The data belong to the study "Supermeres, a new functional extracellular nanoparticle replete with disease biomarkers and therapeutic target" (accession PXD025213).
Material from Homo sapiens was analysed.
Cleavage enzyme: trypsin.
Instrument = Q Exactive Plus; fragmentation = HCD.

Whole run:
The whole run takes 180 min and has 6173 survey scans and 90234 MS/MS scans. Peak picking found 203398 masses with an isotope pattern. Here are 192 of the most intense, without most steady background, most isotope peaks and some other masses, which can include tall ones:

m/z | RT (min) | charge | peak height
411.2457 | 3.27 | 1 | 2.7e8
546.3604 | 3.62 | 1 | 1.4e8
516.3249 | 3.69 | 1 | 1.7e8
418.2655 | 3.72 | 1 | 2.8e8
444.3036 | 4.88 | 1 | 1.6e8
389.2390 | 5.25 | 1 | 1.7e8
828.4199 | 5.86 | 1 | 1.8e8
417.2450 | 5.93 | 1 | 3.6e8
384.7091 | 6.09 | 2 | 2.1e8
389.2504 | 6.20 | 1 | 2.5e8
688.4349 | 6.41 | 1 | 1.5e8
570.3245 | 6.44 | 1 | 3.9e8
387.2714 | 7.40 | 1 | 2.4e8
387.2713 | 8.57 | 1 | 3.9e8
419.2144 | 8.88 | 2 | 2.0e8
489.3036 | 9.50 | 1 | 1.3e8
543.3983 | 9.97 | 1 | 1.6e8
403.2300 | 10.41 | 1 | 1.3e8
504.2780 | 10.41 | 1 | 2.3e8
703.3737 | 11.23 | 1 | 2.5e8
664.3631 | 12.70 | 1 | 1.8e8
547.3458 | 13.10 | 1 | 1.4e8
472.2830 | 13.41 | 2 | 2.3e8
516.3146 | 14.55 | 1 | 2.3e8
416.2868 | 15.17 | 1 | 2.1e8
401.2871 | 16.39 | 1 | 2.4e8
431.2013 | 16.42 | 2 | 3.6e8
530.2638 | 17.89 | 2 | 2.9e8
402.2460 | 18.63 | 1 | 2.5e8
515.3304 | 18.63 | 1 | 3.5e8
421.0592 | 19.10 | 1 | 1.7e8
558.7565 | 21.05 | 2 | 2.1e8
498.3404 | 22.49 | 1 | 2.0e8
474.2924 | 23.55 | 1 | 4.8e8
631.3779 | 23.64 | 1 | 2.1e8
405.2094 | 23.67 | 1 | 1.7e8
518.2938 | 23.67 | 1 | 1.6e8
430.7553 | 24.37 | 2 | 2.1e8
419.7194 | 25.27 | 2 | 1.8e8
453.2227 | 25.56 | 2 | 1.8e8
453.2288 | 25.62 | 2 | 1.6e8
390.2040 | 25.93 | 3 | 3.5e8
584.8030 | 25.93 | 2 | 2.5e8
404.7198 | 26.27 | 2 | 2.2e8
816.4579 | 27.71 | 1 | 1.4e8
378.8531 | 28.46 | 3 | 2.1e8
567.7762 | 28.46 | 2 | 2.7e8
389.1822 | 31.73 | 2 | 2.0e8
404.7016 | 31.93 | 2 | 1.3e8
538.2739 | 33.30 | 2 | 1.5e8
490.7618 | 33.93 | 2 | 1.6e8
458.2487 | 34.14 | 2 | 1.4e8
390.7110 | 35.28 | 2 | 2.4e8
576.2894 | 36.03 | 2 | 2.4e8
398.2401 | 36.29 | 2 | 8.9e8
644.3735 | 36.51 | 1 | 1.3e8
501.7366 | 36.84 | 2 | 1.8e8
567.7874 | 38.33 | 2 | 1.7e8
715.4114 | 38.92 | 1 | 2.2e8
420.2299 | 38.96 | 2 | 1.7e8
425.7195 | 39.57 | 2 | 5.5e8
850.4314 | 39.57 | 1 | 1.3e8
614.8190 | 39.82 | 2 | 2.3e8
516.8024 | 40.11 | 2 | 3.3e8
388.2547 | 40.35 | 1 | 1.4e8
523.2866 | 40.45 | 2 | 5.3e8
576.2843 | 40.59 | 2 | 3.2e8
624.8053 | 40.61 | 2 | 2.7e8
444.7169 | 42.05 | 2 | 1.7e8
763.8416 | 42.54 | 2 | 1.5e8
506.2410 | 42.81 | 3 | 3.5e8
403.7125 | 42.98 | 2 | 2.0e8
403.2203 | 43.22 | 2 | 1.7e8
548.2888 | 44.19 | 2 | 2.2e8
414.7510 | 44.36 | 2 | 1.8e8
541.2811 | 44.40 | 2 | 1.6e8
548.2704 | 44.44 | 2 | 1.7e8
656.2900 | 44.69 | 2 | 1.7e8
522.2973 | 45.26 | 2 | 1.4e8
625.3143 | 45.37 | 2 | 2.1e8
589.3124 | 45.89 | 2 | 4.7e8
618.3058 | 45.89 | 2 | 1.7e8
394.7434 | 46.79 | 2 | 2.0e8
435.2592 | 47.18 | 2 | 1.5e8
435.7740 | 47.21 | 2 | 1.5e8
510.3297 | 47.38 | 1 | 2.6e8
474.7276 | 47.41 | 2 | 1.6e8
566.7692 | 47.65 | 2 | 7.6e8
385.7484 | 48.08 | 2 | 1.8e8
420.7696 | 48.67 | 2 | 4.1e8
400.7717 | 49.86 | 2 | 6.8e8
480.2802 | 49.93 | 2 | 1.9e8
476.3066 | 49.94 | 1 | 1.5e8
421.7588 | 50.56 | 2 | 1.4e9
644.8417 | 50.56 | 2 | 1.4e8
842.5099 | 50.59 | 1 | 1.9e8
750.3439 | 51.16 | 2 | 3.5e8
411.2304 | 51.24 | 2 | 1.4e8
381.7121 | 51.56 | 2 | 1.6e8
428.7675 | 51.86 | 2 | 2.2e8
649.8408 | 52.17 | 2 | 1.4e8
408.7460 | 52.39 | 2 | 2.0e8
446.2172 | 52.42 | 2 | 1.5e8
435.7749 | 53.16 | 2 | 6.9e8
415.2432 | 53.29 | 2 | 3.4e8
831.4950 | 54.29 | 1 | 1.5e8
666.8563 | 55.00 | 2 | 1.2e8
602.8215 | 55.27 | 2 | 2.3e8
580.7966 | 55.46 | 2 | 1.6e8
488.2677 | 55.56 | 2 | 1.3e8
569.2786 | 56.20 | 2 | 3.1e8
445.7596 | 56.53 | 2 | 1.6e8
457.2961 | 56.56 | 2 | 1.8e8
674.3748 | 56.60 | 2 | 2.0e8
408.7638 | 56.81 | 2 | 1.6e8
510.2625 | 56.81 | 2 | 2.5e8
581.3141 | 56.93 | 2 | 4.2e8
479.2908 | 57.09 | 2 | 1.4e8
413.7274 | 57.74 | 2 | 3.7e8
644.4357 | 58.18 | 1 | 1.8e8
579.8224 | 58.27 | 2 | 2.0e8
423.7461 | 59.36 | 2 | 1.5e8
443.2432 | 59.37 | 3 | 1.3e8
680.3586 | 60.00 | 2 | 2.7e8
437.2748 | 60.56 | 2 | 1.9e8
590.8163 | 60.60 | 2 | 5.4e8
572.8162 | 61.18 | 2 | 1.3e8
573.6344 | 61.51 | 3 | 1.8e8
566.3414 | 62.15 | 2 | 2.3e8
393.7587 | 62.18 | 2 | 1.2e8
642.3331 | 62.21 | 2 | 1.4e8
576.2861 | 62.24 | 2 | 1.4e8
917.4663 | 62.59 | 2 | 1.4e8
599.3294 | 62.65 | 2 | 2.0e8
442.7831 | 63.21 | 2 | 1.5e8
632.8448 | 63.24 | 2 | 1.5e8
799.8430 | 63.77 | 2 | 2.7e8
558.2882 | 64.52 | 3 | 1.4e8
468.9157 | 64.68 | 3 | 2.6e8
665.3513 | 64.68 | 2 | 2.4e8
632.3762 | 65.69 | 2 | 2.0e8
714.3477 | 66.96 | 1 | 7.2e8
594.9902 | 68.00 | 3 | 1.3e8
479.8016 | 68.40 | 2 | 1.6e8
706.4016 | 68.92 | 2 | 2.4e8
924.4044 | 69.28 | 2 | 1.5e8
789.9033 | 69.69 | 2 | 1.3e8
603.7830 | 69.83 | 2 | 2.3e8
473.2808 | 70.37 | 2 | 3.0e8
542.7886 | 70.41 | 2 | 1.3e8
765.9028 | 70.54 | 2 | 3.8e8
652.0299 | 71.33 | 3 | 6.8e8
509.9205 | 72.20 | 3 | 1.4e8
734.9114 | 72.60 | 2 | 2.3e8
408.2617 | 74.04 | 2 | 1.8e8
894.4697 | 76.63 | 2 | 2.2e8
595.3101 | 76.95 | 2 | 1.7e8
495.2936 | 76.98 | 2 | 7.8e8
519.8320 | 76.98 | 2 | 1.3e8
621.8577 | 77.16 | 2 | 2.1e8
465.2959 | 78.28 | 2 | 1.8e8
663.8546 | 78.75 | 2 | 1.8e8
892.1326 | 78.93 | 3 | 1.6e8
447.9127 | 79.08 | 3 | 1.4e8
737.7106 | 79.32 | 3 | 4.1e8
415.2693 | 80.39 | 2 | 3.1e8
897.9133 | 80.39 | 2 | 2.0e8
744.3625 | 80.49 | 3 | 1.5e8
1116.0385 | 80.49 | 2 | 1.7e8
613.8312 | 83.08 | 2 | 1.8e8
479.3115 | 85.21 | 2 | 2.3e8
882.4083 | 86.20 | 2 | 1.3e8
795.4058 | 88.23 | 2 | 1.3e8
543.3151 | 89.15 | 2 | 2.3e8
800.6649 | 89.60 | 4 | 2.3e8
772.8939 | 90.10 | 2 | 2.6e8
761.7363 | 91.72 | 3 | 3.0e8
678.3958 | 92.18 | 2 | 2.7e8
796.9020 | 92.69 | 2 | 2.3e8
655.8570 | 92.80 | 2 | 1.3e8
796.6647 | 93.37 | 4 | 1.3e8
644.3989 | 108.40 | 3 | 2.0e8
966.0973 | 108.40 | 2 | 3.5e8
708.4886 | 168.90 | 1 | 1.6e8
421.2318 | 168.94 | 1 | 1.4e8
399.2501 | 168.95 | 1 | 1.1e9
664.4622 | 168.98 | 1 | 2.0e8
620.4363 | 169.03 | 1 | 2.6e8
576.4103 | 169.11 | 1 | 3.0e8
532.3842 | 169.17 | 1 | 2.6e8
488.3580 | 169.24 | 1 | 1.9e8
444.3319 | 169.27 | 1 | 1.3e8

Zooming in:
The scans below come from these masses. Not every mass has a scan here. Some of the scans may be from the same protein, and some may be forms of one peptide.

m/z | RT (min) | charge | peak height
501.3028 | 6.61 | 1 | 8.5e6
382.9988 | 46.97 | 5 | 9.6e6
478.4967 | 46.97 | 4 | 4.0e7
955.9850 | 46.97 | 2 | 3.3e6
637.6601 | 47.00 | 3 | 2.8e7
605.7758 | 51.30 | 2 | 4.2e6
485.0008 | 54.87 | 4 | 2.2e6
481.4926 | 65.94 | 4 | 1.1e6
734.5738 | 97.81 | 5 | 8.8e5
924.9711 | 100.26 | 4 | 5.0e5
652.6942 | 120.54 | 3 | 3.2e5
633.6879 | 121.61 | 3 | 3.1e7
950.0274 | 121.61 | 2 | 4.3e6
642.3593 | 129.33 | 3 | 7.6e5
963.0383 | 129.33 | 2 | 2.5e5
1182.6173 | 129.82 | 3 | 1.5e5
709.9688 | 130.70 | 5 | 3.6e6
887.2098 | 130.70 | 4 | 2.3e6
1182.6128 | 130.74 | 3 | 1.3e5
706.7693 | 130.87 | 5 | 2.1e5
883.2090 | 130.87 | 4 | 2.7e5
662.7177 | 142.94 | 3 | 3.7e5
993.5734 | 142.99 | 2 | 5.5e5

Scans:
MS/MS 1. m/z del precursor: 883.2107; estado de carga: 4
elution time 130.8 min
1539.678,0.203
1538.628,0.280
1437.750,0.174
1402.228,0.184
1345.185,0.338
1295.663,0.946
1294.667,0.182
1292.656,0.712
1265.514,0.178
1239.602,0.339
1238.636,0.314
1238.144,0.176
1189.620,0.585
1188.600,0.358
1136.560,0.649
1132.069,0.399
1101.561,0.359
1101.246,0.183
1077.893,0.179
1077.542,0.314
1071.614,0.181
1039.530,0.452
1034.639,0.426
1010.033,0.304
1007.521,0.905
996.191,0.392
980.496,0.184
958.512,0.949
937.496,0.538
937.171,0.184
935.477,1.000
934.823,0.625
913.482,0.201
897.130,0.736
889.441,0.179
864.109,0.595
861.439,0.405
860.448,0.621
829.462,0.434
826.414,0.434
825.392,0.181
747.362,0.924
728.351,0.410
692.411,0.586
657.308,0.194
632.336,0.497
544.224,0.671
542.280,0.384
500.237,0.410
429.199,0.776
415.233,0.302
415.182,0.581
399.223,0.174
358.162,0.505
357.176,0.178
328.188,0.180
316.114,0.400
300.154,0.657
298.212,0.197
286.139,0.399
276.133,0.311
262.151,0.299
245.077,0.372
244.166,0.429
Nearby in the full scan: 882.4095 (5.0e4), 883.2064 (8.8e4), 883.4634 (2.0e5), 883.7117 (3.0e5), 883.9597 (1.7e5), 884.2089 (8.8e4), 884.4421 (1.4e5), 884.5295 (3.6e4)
Matched peaks: {"y25+++": 958.512, "y22++": 1295.663, "int. LADE": 429.199, "y23+++": 897.130, "b5": 544.224, "b3": 300.154, "y24+++": 934.823, "y22+++": 864.109, "y6": 692.411, "b4": 415.182, "int. DEL": 358.162, "y7": 829.462, "b7": 728.351, "int. ADE": 316.114, "y19++": 1132.069, "y26+++": 996.191, "y20++": 1188.600, "y23++": 1345.185, "y28+++": 1077.542, "y21++ isotope": 1238.636, "y17++": 1010.033, "y7++": 415.233, "int. LAL": 298.212, "b6": 657.308, "y29+++": 1101.246, "y14++": 825.392, "int. LVD": 328.188, "y15++": 889.441, "int. DLQ": 357.176, "y21++": 1238.144, "int. ALVD": 399.223}
Best hit: DLADELALVDVIEDKLKGEMM(ox)DLQHGSLFLR
Posterior probability: 60%
Other candidates: DLADELALVDVIEDKLKGEM(ox)MDLQHGSLFLR (prob. 40%)
Same sequence; the site is what is uncertain.

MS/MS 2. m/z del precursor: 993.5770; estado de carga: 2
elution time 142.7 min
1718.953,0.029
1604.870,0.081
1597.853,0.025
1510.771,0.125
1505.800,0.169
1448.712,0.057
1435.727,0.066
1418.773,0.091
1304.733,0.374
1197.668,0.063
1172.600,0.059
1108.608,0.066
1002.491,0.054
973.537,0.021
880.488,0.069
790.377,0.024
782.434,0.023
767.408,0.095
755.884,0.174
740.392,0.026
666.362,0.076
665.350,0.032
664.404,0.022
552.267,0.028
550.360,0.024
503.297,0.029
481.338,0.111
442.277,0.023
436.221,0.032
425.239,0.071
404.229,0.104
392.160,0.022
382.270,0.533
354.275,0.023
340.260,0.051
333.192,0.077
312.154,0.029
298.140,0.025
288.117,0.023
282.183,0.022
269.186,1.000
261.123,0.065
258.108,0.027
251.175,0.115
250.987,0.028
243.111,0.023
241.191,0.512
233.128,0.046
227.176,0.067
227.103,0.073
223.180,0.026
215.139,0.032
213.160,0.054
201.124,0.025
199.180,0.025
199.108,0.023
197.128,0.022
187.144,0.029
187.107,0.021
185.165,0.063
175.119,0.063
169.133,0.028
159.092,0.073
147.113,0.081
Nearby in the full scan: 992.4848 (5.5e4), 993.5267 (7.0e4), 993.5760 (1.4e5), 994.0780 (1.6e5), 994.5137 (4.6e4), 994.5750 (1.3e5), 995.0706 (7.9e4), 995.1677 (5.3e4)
Matched peaks: {"b2": 269.186, "b3": 382.270, "a2": 241.191, "y11": 1304.733, "y13": 1505.800, "b2-H2O": 251.175, "b4": 481.338, "y3": 404.229, "y6": 767.408, "y12": 1418.773, "y14": 1604.870, "y1": 147.113, "y2": 333.192, "y5": 666.362, "Imm-W": 159.092, "int. PVDI": 425.239, "y7": 880.488, "int. LI": 227.176, "y9": 1108.608, "int. IV-CO": 185.165, "int. IV": 213.160, "int. LT": 215.139, "int. LT-CO": 187.144, "int. PVD": 312.154, "y4": 503.297, "int. PV-CO": 169.133, "int. LI-CO": 199.180, "b5-H2O": 550.360, "a3": 354.275, "b6-H2O": 664.404, "int. PV": 197.128, "int. VS": 187.107}
Best hit: (ac)-LLIVSNPVDILTYVAWK
Posterior probability: 90%

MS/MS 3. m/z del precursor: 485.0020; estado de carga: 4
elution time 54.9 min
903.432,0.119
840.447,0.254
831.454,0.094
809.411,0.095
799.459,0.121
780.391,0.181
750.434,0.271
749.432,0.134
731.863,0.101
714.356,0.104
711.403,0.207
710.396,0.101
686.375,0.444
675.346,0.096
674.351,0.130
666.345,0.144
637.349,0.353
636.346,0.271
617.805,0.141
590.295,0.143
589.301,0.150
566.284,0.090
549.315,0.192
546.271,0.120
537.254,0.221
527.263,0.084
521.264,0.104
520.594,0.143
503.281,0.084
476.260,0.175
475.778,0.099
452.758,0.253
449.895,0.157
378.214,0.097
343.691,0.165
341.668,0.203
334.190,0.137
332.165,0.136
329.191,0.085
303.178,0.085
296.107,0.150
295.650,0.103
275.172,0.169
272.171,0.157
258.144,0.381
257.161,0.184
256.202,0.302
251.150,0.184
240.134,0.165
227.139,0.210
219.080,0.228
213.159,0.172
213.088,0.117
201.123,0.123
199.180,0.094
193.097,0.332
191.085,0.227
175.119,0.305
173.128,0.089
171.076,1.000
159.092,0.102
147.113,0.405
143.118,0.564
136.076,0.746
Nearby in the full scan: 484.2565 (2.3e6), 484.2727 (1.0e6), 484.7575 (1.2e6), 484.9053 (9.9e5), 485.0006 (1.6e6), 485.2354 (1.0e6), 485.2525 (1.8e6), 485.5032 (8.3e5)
Matched peaks: {"y1": 147.113, "y13++": 780.391, "a2": 213.159, "y5+++": 240.134, "b12+++": 449.895, "y9++": 589.301, "b5": 590.295, "y13+++": 520.594, "y10++": 617.805, "b12++": 674.351, "b5++": 295.650, "Imm-W": 159.092, "y12++": 731.863, "b3": 378.214, "y14+++": 566.284}
Best hit: (+26)-TLHPDLGTDKDKEQWK
Posterior probability: 60%
Other candidates: (+26)-TLHPDLGTDKDKEWQK (prob. 25%)
The order of two neighbouring residues is in doubt.

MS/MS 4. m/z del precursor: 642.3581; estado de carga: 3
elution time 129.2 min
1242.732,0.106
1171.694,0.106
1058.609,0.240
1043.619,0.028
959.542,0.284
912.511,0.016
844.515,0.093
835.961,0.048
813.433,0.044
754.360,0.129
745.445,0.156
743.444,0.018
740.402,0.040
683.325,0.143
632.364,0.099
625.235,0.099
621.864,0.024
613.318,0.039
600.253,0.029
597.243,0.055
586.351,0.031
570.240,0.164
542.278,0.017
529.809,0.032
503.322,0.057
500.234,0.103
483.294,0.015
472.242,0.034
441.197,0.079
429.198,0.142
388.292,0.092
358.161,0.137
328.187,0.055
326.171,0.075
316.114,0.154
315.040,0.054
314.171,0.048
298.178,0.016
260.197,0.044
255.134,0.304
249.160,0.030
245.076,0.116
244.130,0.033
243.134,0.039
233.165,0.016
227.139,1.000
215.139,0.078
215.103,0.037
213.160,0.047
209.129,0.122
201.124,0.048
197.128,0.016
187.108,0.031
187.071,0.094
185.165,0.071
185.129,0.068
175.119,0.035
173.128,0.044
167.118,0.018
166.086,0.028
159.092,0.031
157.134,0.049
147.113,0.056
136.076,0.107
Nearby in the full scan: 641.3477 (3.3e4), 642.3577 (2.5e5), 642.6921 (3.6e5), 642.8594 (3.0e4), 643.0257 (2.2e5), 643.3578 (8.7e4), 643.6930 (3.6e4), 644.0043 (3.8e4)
Matched peaks: {"a2": 227.139, "b2": 255.134, "y8": 959.542, "y9": 1058.609, "b5": 570.240, "y6": 745.445, "int. ADE": 316.114, "b6": 683.325, "int. LADE": 429.198, "int. DEL": 358.161, "b7": 754.360, "int. DE": 245.076, "y10": 1171.694, "y11": 1242.732, "y5": 632.364, "int. AD": 187.071, "y7": 844.515, "y3": 388.292, "b4": 441.197, "int. EL-CO": 215.139, "b3": 326.171, "int. LV-CO": 185.165, "int. LA": 185.129, "y4": 503.322, "y1": 147.113, "int. LVD": 328.187, "int. LA-CO": 157.134, "y15++": 835.961, "int. ELA": 314.171, "int. LV": 213.160, "y2": 260.197, "int. EL": 243.134, "int. VD": 215.103, "int. DK": 244.130, "y9++": 529.809, "y10++": 586.351, "int. VD-CO": 187.108, "y11++": 621.864, "a3": 298.178}
Best hit: (+26)-DLADELALVDVIEDKLK
Posterior probability: 90%

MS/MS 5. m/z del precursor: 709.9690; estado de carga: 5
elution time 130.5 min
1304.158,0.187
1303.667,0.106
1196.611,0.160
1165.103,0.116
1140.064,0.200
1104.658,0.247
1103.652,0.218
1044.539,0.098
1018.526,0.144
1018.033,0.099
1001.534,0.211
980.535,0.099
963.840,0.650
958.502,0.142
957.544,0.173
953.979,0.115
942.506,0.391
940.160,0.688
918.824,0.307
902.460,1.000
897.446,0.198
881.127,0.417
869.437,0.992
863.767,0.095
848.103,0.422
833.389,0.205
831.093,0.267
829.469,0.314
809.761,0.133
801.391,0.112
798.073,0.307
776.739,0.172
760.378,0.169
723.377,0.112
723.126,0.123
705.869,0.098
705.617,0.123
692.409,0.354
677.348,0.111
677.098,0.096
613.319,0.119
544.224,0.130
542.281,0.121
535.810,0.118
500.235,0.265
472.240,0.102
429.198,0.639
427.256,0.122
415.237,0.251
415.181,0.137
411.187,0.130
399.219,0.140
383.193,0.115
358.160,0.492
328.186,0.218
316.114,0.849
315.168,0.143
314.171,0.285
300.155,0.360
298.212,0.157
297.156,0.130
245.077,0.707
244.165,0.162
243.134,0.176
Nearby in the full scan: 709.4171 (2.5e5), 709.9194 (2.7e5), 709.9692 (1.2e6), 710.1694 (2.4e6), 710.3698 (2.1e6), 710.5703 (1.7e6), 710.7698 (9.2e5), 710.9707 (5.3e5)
Matched peaks: {"y23+++": 902.460, "y22+++": 869.437, "int. ADE": 316.114, "int. DE": 245.077, "y24+++": 940.160, "y25+++": 963.840, "int. LADE": 429.198, "int. DEL": 358.160, "b3": 300.155, "y6": 692.409, "y7": 829.469, "y20+++": 798.073, "int. ELA": 314.171, "y21+++": 831.093, "y7++": 415.237, "int. LVD": 328.186, "y26+++": 1001.534, "y14++": 833.389, "y19++": 1140.064, "y15++": 897.446, "int. EL": 243.134, "y8": 957.544, "y19+++": 760.378, "y20++": 1196.611, "int. LAL": 298.212, "y17++ isotope": 1018.526, "int. KGE": 315.168, "b4": 415.181, "int. KGE-H2O": 297.156, "b5": 544.224, "int. ELAL": 427.256, "y9++": 535.810, "y16++": 953.979, "y14-CH4SO++": 801.391, "y22++": 1303.667, "y17++": 1018.033, "y27+++": 1044.539, "b23+++": 863.767}
Best hit: DLADELALVDVIEDKLKGEM(ox)M(ox)DLQHGSLFLR
Posterior probability: 99%

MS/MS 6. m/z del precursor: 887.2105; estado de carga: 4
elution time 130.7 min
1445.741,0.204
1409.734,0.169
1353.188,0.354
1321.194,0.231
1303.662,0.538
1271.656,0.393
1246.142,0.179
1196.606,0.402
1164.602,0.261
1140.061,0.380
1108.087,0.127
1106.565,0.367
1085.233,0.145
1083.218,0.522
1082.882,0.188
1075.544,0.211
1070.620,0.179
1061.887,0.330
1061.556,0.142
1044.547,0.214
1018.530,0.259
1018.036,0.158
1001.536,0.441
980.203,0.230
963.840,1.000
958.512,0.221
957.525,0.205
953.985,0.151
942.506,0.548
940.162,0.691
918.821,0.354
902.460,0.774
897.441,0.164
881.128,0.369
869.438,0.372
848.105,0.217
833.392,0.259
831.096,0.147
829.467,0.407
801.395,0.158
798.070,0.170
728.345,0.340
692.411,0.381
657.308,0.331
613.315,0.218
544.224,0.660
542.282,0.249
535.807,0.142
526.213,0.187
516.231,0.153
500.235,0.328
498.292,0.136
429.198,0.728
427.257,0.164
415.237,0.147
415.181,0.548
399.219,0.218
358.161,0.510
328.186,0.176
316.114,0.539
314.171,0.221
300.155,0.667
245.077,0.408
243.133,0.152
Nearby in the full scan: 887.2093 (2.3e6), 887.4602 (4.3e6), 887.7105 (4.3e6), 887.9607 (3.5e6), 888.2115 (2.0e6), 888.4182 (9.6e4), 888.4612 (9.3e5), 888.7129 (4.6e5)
The same neutral mass as scan 5, in a different charge state and at about the same time. Recurring here: that scan's y21+++, y22++, y22+++, y23+++, y24+++, y25+++, y26+++ and y27+++.
Matched peaks: {"y25+++": 963.840, "y23+++": 902.460, "int. LADE": 429.198, "y24+++": 940.162, "b3": 300.155, "b5": 544.224, "b4": 415.181, "int. ADE": 316.114, "y22++": 1303.662, "y28+++ isotope": 1083.218, "int. DEL": 358.161, "y26+++": 1001.536, "int. DE": 245.077, "y7": 829.467, "y20++": 1196.606, "y22-CH4SO++": 1271.656, "y6": 692.411, "y19++": 1140.061, "y22+++": 869.438, "y29+++": 1106.565, "y23++": 1353.188, "b7": 728.345, "b6": 657.308, "y20-CH4SO++": 1164.602, "y17++ isotope": 1018.530, "y14++": 833.392, "y23-CH4SO++": 1321.194, "int. ELA": 314.171, "y27+++": 1044.547, "y18++": 1075.544, "y8": 957.525, "y28+++": 1082.882, "b5-H2O": 526.213, "y9": 1070.620, "y21++": 1246.142, "int. LVD": 328.186, "y20+++": 798.070, "y24++": 1409.734, "int. ELAL": 427.257, "y15++": 897.441, "y14-CH4SO++": 801.395, "y17++": 1018.036, "a5": 516.231, "int. EL": 243.133, "y16++": 953.985, "y7++": 415.237, "y21+++": 831.096, "y9++": 535.807}
Best hit: DLADELALVDVIEDKLKGEM(ox)M(ox)DLQHGSLFLR
Posterior probability: 99%

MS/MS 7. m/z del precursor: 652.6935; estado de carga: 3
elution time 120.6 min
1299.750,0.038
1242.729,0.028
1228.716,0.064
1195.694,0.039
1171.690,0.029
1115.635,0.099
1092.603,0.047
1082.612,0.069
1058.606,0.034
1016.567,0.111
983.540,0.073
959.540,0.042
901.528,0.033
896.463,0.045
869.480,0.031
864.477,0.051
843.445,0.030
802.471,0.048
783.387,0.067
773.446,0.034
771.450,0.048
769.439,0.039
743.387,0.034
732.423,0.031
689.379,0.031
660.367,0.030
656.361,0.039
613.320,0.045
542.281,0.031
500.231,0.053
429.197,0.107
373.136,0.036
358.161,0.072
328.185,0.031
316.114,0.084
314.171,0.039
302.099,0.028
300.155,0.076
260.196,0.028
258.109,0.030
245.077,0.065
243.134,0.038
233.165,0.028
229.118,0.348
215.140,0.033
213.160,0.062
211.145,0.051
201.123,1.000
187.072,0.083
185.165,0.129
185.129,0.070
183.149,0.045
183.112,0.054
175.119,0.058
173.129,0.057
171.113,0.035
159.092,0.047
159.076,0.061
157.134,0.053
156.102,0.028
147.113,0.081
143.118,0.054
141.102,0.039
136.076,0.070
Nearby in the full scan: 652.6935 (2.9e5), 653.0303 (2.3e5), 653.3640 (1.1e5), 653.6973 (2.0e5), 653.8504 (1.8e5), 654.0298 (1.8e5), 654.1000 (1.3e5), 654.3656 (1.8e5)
Matched peaks: {"a2": 201.123, "b2": 229.118, "int. LV-CO": 185.165, "y8": 1016.567, "int. LADE": 429.197, "y9": 1115.635, "int. ADE": 316.114, "int. AD": 187.072, "y1": 147.113, "b3": 300.155, "int. DEL": 358.161, "int. LA": 185.129, "int. DE": 245.077, "y10": 1228.716, "int. LV": 213.160, "int. AD-CO": 159.076, "int. LA-CO": 157.134, "y15++": 864.477, "y13++": 771.450, "y6": 802.471, "b16-H2O++": 896.463, "int. ELA": 314.171, "int. EL": 243.134, "y11": 1299.750, "y7": 901.528, "int. EL-CO": 215.140, "int. LVD": 328.185, "y5": 689.379, "int. E(cam)D": 302.099, "y2": 260.196}
Best hit: DLADELALVDVIE(cam)DKLK
Posterior probability: 40%
Other candidates: DLADELALVDVIED(cam)KLK (prob. 30%)
Same sequence; the site is what is uncertain.

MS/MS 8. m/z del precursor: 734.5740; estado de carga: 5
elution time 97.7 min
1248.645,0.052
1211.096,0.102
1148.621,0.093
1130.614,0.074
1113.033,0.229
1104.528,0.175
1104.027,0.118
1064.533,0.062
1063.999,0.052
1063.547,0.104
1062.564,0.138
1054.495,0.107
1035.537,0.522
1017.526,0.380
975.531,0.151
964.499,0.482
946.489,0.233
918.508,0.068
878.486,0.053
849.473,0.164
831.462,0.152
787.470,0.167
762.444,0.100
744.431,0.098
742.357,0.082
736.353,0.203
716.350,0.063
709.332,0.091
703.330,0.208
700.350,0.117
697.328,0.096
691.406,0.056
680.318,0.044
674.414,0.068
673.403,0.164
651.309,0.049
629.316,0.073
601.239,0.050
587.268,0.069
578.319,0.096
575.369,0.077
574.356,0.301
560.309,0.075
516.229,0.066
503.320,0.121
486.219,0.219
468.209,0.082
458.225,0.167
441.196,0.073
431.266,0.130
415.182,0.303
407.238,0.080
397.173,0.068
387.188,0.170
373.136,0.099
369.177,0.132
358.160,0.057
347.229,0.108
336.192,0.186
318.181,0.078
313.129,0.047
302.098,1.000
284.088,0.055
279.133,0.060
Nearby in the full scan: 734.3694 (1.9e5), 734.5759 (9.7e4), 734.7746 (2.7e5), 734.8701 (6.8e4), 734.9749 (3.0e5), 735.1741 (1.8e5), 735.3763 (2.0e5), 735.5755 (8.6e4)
Matched peaks: {"y6": 574.356, "b21++": 1113.033, "b21-H2O++ isotope": 1104.528, "y8": 787.470, "y10": 975.531, "y11": 1062.564, "y5": 503.320, "b21-H2O++": 1104.027, "y3": 347.229, "b20-H2O++": 1054.495, "b23++": 1211.096, "b20+++": 709.332, "b21+++": 742.357, "b4": 407.238, "y9": 918.508, "y12": 1248.645, "b18+++": 651.309, "b19+++": 680.318}
Best hit: LGVHPLSC(cam)HGWVLGEHGDSSVPVWSGMNVAGVSLK
Posterior probability: 90%

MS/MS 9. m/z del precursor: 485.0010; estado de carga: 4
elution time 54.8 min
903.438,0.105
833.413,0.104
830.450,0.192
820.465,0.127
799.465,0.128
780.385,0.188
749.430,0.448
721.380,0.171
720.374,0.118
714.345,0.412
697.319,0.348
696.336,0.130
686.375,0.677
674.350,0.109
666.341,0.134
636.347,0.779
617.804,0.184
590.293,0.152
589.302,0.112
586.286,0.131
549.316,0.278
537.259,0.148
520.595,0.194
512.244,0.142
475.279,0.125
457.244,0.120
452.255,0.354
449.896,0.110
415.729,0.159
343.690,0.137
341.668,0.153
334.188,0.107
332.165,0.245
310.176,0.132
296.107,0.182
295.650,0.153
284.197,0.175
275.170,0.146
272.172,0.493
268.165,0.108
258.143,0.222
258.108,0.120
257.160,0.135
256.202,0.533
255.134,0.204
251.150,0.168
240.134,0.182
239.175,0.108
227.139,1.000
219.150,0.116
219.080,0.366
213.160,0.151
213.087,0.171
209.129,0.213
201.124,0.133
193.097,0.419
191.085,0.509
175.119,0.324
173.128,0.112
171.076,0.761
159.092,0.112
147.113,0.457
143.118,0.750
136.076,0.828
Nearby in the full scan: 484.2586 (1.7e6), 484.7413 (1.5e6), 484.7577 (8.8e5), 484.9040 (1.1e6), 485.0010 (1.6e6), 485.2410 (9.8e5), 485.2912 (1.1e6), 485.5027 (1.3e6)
Matched peaks: {"y1": 147.113, "y13+++": 520.595, "y13++": 780.385, "y10++": 617.804, "y5+++": 240.134, "b5++": 295.650, "b5": 590.293, "a2": 213.160, "y9++": 589.302, "Imm-W": 159.092, "b12+++": 449.896, "b12++": 674.350, "y6": 833.413}
Best hit: (+26)-TLHPDLGTDKDKEQWK
Posterior probability: 35%

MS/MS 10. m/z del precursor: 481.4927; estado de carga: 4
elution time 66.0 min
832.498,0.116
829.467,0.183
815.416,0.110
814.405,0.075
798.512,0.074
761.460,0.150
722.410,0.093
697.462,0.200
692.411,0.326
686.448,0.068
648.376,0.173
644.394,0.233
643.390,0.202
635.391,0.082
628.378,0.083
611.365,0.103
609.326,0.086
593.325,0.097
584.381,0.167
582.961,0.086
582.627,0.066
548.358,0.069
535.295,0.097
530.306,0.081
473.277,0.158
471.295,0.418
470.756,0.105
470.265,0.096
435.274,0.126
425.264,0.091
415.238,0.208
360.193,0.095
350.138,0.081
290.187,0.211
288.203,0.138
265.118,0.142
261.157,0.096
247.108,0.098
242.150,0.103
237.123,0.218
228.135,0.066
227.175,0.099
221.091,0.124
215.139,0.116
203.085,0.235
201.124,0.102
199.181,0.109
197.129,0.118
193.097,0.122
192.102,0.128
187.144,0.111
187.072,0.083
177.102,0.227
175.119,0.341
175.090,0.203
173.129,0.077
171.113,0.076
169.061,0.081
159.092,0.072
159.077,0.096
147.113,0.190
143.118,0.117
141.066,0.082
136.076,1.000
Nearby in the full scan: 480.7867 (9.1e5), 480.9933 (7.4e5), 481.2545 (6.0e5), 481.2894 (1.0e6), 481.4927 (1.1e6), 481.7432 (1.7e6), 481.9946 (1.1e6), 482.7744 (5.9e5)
Compared with scan 5, this peptide measures about 1622.87 Da lighter. Recurring here: scan 5's y6, y7 and y7++.
Matched peaks: {"y1": 175.119, "y6": 692.411, "y7++": 415.238, "y7": 829.467, "y2": 288.203, "y3": 435.274, "y8-NH3++": 470.756, "y10++": 593.325, "y8-H2O++": 470.265, "y5": 635.391, "y4": 548.358}
Best hit: LKGEM(diox)M(ox)DLQHGSLFLR
Posterior probability: 80%

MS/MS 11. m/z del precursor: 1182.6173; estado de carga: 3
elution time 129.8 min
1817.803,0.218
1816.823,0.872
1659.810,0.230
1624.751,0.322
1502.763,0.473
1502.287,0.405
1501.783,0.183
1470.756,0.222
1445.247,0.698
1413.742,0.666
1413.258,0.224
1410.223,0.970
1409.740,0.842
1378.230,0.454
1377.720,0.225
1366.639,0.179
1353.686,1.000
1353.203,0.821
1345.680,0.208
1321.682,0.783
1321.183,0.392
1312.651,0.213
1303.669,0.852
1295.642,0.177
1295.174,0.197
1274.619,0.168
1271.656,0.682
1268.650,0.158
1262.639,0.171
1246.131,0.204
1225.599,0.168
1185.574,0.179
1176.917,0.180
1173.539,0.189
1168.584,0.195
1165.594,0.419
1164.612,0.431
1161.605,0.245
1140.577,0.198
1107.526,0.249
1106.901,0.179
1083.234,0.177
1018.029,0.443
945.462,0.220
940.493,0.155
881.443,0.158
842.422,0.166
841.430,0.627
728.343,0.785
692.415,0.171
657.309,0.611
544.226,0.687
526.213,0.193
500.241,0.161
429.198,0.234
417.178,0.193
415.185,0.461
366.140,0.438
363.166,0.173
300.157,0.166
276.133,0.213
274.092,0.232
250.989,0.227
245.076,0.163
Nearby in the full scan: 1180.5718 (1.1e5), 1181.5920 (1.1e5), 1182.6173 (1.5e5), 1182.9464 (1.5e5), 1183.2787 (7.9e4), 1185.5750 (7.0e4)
Same neutral mass as scan 6, in a different charge state. Recurring here: scan 6's b6, b7, y6, y17++, y21++, y22++, y23++ and y24++.
Matched peaks: {"y22++": 1303.669, "y24++": 1409.740, "y23++": 1353.203, "b7": 728.343, "y23-CH4SO++ isotope": 1321.682, "y25++": 1445.247, "b5": 544.226, "y22-CH4SO++": 1271.656, "b8": 841.430, "b6": 657.309, "b4": 415.185, "y17++": 1018.029, "y26++ isotope": 1502.287, "y23-CH4SO++": 1321.183, "int. LADE": 429.198, "y25-CH4SO++": 1413.258, "y16-NH3++": 945.462, "y21++": 1246.131, "b5-H2O": 526.213, "y26++": 1501.783, "precursor-NH3+++": 1176.917, "y6": 692.415, "b3": 300.157, "b9": 940.493}
Best hit: DLADELALVDVIEDKLKGEM(ox)M(ox)DLQHGSLFLR
Posterior probability: 90%

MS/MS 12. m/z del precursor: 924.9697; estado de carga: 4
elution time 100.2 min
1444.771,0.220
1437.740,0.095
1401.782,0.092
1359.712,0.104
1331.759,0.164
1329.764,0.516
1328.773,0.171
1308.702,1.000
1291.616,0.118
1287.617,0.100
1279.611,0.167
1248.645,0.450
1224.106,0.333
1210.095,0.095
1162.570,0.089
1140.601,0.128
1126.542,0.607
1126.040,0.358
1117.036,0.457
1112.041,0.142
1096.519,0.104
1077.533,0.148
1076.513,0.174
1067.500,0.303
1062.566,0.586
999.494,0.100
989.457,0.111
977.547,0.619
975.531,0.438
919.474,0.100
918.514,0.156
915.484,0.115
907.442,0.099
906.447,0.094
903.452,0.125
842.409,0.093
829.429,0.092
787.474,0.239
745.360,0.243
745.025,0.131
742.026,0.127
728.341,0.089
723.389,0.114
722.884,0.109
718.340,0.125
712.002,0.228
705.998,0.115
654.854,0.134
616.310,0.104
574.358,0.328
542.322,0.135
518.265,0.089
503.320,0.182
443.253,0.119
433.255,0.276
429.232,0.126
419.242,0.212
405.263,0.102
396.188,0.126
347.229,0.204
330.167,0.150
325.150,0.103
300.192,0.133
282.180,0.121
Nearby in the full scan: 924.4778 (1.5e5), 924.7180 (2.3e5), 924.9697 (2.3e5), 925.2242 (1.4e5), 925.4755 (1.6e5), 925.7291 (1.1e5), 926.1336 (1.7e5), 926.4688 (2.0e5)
Matched peaks: {"y11": 1062.566, "y12": 1248.645, "y10": 975.531, "y6": 574.358, "y8": 787.474, "y14": 1444.771, "y3": 347.229, "y5": 503.320, "y9": 918.514, "int. VSL": 300.192, "int. VSL-H2O": 282.180, "y14++ isotope": 723.389, "y14++": 722.884, "y12-NH3++": 616.310}
Best hit: (fo)-LGVHPLSC(cam)HGWVLGEHGDSSVPVWSGMNVAGVSLK
Posterior probability: 5%
Other candidates: LGVHPLS(fo)C(cam)HGWVLGEHGDSSVPVWSGMNVAGVSLK (prob. 5%); LGVHPLSC(cam)HGWVLGEHGDS(fo)SVPVWSGMNVAGVSLK (prob. 5%); LGVHPLSC(cam)HGWVLGEHGDSS(fo)VPVWSGMNVAGVSLK (prob. 5%)
Same sequence; the site is what is uncertain.

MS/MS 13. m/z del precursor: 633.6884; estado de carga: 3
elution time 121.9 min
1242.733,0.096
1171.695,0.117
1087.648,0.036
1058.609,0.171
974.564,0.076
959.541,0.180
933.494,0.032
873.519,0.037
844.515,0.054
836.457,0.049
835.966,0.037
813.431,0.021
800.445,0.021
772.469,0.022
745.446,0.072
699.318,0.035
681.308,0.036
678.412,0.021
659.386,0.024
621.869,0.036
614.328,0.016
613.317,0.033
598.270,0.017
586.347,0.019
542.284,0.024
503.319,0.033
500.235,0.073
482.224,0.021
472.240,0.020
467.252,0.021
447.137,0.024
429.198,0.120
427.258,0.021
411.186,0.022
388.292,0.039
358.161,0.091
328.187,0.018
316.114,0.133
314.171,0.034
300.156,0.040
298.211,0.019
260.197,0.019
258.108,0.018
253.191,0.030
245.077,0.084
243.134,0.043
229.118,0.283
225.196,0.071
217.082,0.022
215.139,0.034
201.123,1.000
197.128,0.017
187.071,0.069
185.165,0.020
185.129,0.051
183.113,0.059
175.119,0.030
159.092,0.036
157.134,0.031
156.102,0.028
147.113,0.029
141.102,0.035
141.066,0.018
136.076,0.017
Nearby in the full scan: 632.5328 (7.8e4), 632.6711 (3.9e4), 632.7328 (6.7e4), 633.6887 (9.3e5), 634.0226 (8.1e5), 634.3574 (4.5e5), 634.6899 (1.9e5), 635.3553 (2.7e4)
Relative to scan 4, this peptide measures about 26.01 Da lighter. Shared peaks include that scan's y7, y8, y9, y10, y10++, y11, y11++ and y15++. Shifted by that mass: scan 4's b2 to 229.118, b3 to 300.156.
Matched peaks: {"a2": 201.123, "b2": 229.118, "y8": 959.541, "y9": 1058.609, "int. ADE": 316.114, "int. LADE": 429.198, "y10": 1171.695, "y11": 1242.733, "int. DEL": 358.161, "int. DE": 245.077, "y6": 745.446, "int. AD": 187.071, "y7": 844.515, "int. LA": 185.129, "int. EL": 243.134, "b3": 300.156, "y3": 388.292, "y15++": 835.966, "y11++": 621.869, "int. EL-CO": 215.139, "int. ELA": 314.171, "y4": 503.319, "int. LA-CO": 157.134, "y1": 147.113, "int. DE-CO": 217.082, "int. ELAL": 427.258, "y12++": 678.412, "y14++": 800.445, "int. LAL": 298.211, "y2": 260.197, "y10++": 586.347, "int. LVD": 328.187}
Best hit: DLADELALVDVIEDKLK
Posterior probability: 98%

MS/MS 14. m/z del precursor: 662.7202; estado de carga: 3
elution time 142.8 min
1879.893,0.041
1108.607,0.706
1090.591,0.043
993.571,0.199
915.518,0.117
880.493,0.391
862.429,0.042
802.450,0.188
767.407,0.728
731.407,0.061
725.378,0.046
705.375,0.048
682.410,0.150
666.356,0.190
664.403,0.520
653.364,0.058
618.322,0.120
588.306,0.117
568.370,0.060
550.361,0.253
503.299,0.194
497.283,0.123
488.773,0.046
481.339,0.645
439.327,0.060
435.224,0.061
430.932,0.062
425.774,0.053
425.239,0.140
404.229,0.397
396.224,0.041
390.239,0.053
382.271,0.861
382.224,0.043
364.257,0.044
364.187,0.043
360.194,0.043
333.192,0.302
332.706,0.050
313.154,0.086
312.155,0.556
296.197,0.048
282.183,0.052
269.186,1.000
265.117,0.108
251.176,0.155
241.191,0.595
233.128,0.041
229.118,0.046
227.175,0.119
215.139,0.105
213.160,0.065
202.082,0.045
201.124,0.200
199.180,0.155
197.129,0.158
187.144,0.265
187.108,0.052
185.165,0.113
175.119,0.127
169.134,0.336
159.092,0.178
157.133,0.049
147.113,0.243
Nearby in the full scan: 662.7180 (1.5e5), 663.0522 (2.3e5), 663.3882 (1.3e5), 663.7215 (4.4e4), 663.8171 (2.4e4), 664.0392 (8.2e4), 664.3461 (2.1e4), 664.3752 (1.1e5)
The same neutral mass as scan 2, at another charge and at about the same time. Recurring here: that scan's y1, y2, y3, y4, y5, y6, y7 and y9.
Matched peaks: {"b2": 269.186, "b3": 382.271, "y6": 767.407, "y9": 1108.607, "b4": 481.339, "a2": 241.191, "int. PVD": 312.155, "b6-H2O": 664.403, "y3": 404.229, "y7": 880.493, "int. PV-CO": 169.134, "y2": 333.192, "int. LT-CO": 187.144, "b5-H2O": 550.361, "y1": 147.113, "int. DI-CO": 201.124, "b9": 993.571, "y4": 503.299, "y5": 666.356, "Imm-W": 159.092, "int. PV": 197.129, "int. LI-CO": 199.180, "b2-H2O": 251.176, "b6": 682.410, "int. PVDI": 425.239, "int. LI": 227.175, "int. IV-CO": 185.165, "int. TY": 265.117, "int. LT": 215.139, "int. IV": 213.160, "int. TYVA": 435.224, "b5": 568.370, "int. VS": 187.108, "int. DI": 229.118, "int. SN": 202.082, "b3-H2O": 364.257, "int. TYV": 364.187, "y9-H2O": 1090.591}
Best hit: (ac)-LLIVSNPVDILTYVAWK
Posterior probability: 90%

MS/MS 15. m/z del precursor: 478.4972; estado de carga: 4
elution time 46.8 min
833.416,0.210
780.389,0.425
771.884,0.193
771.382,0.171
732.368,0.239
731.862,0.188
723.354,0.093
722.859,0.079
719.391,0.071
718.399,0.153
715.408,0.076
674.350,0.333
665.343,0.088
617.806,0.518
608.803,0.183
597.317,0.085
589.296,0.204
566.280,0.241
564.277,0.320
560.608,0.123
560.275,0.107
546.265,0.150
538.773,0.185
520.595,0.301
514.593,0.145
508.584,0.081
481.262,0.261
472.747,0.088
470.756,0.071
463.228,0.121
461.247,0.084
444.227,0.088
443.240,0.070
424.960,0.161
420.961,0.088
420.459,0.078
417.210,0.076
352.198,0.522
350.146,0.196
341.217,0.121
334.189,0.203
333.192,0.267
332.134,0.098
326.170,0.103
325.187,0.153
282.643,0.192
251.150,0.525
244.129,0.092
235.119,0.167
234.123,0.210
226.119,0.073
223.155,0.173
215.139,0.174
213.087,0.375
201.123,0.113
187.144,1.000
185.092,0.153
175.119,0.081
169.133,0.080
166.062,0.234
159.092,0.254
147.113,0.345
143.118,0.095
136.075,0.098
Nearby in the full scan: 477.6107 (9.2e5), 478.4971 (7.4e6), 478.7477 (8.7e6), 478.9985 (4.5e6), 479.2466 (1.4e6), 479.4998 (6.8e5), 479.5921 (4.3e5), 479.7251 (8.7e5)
Matched peaks: {"a2": 187.144, "int. LH": 251.150, "b3": 352.198, "y10++": 617.806, "y13++": 780.389, "int. PD": 213.087, "y1": 147.113, "y11++": 674.350, "b5": 564.277, "y13+++": 520.595, "y2": 333.192, "y7++": 481.262, "Imm-W": 159.092, "y14+++": 566.280, "y12++ isotope": 732.368, "y6": 833.416, "y9++": 589.296, "b3-H2O": 334.189, "int. HPD": 350.146, "y13-H2O++ isotope": 771.884, "b5++": 282.643, "y12++": 731.862, "y8++": 538.773, "y10-H2O++": 608.803, "b2": 215.139, "int. LH-CO": 223.155, "y13-H2O++": 771.382, "int. HP": 235.119, "y14++++": 424.960, "int. PD-CO": 185.092, "b5-H2O": 546.265, "int. LHPD": 463.228, "int. PDL": 326.170, "y12-NH3++": 723.354, "int. DK": 244.129, "y7-NH3++": 472.747, "y11-H2O++": 665.343, "y3-NH3": 444.227, "y3": 461.247, "y12-H2O++": 722.859, "y6++": 417.210, "y3-H2O": 443.240}
Best hit: TLHPDLGTDKDKEQWK
Posterior probability: 99%

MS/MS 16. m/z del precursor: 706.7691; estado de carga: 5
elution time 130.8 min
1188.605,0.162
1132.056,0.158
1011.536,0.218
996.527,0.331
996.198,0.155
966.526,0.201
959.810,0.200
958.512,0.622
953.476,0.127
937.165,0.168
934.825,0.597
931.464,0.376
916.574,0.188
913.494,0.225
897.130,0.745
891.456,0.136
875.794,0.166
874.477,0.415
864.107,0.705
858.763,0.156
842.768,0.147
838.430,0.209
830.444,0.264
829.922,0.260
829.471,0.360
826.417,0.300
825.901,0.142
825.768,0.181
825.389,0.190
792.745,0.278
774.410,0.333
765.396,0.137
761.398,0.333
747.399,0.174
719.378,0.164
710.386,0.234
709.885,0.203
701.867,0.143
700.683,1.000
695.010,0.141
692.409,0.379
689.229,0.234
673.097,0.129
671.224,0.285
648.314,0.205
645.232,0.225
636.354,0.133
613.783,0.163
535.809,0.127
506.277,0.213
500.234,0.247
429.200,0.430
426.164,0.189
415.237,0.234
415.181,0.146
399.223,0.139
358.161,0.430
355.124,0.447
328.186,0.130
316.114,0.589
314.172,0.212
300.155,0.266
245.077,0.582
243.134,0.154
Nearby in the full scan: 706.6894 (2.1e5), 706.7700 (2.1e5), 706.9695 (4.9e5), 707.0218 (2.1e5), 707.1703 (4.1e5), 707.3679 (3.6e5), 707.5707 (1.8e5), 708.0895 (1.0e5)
Matched peaks: {"y23+++": 897.130, "y22+++": 864.107, "y25+++": 958.512, "y24+++": 934.825, "int. ADE": 316.114, "int. DEL": 358.161, "int. LADE": 429.200, "y6": 692.409, "y7": 829.471, "y26+++ isotope": 996.527, "y20+++": 792.745, "b3": 300.155, "y7++": 415.237, "int. ELA": 314.172, "y14++": 825.389, "y21+++": 825.768, "y20++": 1188.605, "y19++": 1132.056, "y26+++": 996.198, "b4": 415.181, "int. ALVD": 399.223, "int. LVD": 328.186, "y9++": 535.809}
Best hit: DLADELALVDVIEDKLKGEMM(ox)DLQHGSLFLR
Posterior probability: 45%
Other candidates: DLADELALVDVIEDKLKGEM(ox)MDLQHGSLFLR (prob. 40%)
Same sequence; the site is what is uncertain.

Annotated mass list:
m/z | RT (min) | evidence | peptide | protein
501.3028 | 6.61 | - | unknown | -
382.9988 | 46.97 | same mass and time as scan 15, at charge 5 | TLHPDLGTDKDKEQWK | LDHA
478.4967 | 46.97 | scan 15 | TLHPDLGTDKDKEQWK | LDHA
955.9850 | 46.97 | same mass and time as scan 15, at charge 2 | TLHPDLGTDKDKEQWK | LDHA
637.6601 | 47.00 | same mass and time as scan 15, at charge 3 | TLHPDLGTDKDKEQWK | LDHA
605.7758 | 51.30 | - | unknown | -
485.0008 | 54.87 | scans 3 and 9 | (+26)-TLHPDLGTDKDKEQWK (uncertain) | LDHA, if the peptide is right
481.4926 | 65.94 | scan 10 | LKGEM(diox)M(ox)DLQHGSLFLR (uncertain) | LDHA, if the peptide is right
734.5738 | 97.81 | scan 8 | LGVHPLSC(cam)HGWVLGEHGDSSVPVWSGMNVAGVSLK | LDHA
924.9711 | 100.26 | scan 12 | (fo)-LGVHPLSC(cam)HGWVLGEHGDSSVPVWSGMNVAGVSLK (only a guess) | LDHA, if the peptide is right
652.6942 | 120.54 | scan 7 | DLADELALVDVIE(cam)DKLK (only a guess) | LDHA, if the peptide is right
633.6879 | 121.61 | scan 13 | DLADELALVDVIEDKLK | LDHA
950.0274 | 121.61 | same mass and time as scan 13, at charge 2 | DLADELALVDVIEDKLK | LDHA
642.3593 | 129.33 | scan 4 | (+26)-DLADELALVDVIEDKLK | LDHA
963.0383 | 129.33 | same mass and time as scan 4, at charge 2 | (+26)-DLADELALVDVIEDKLK | LDHA
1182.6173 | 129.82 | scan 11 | DLADELALVDVIEDKLKGEM(ox)M(ox)DLQHGSLFLR | LDHA
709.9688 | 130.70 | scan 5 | DLADELALVDVIEDKLKGEM(ox)M(ox)DLQHGSLFLR | LDHA
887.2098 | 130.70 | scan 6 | DLADELALVDVIEDKLKGEM(ox)M(ox)DLQHGSLFLR | LDHA
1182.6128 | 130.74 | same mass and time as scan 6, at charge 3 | DLADELALVDVIEDKLKGEM(ox)M(ox)DLQHGSLFLR | LDHA
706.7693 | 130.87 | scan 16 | DLADELALVDVIEDKLKGEMM(ox)DLQHGSLFLR (site uncertain) | LDHA
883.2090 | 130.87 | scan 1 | DLADELALVDVIEDKLKGEMM(ox)DLQHGSLFLR (site uncertain) | LDHA
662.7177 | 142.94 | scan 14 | (ac)-LLIVSNPVDILTYVAWK | LDHA (or a close relative)
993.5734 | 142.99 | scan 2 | (ac)-LLIVSNPVDILTYVAWK | LDHA (or a close relative)

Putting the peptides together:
- Scans 1, 2, 4, 5, 6, 8, 11, 13, 14, 15 and 16: 5 peptides of L-lactate dehydrogenase A chain (LDHA, P00338). These scans cover residues 43-73, 133-149 and 178-228 of its 332 residues. 1 of the peptides could also come from a close relative. Scans 3, 7, 9, 10 and 12 may belong here too.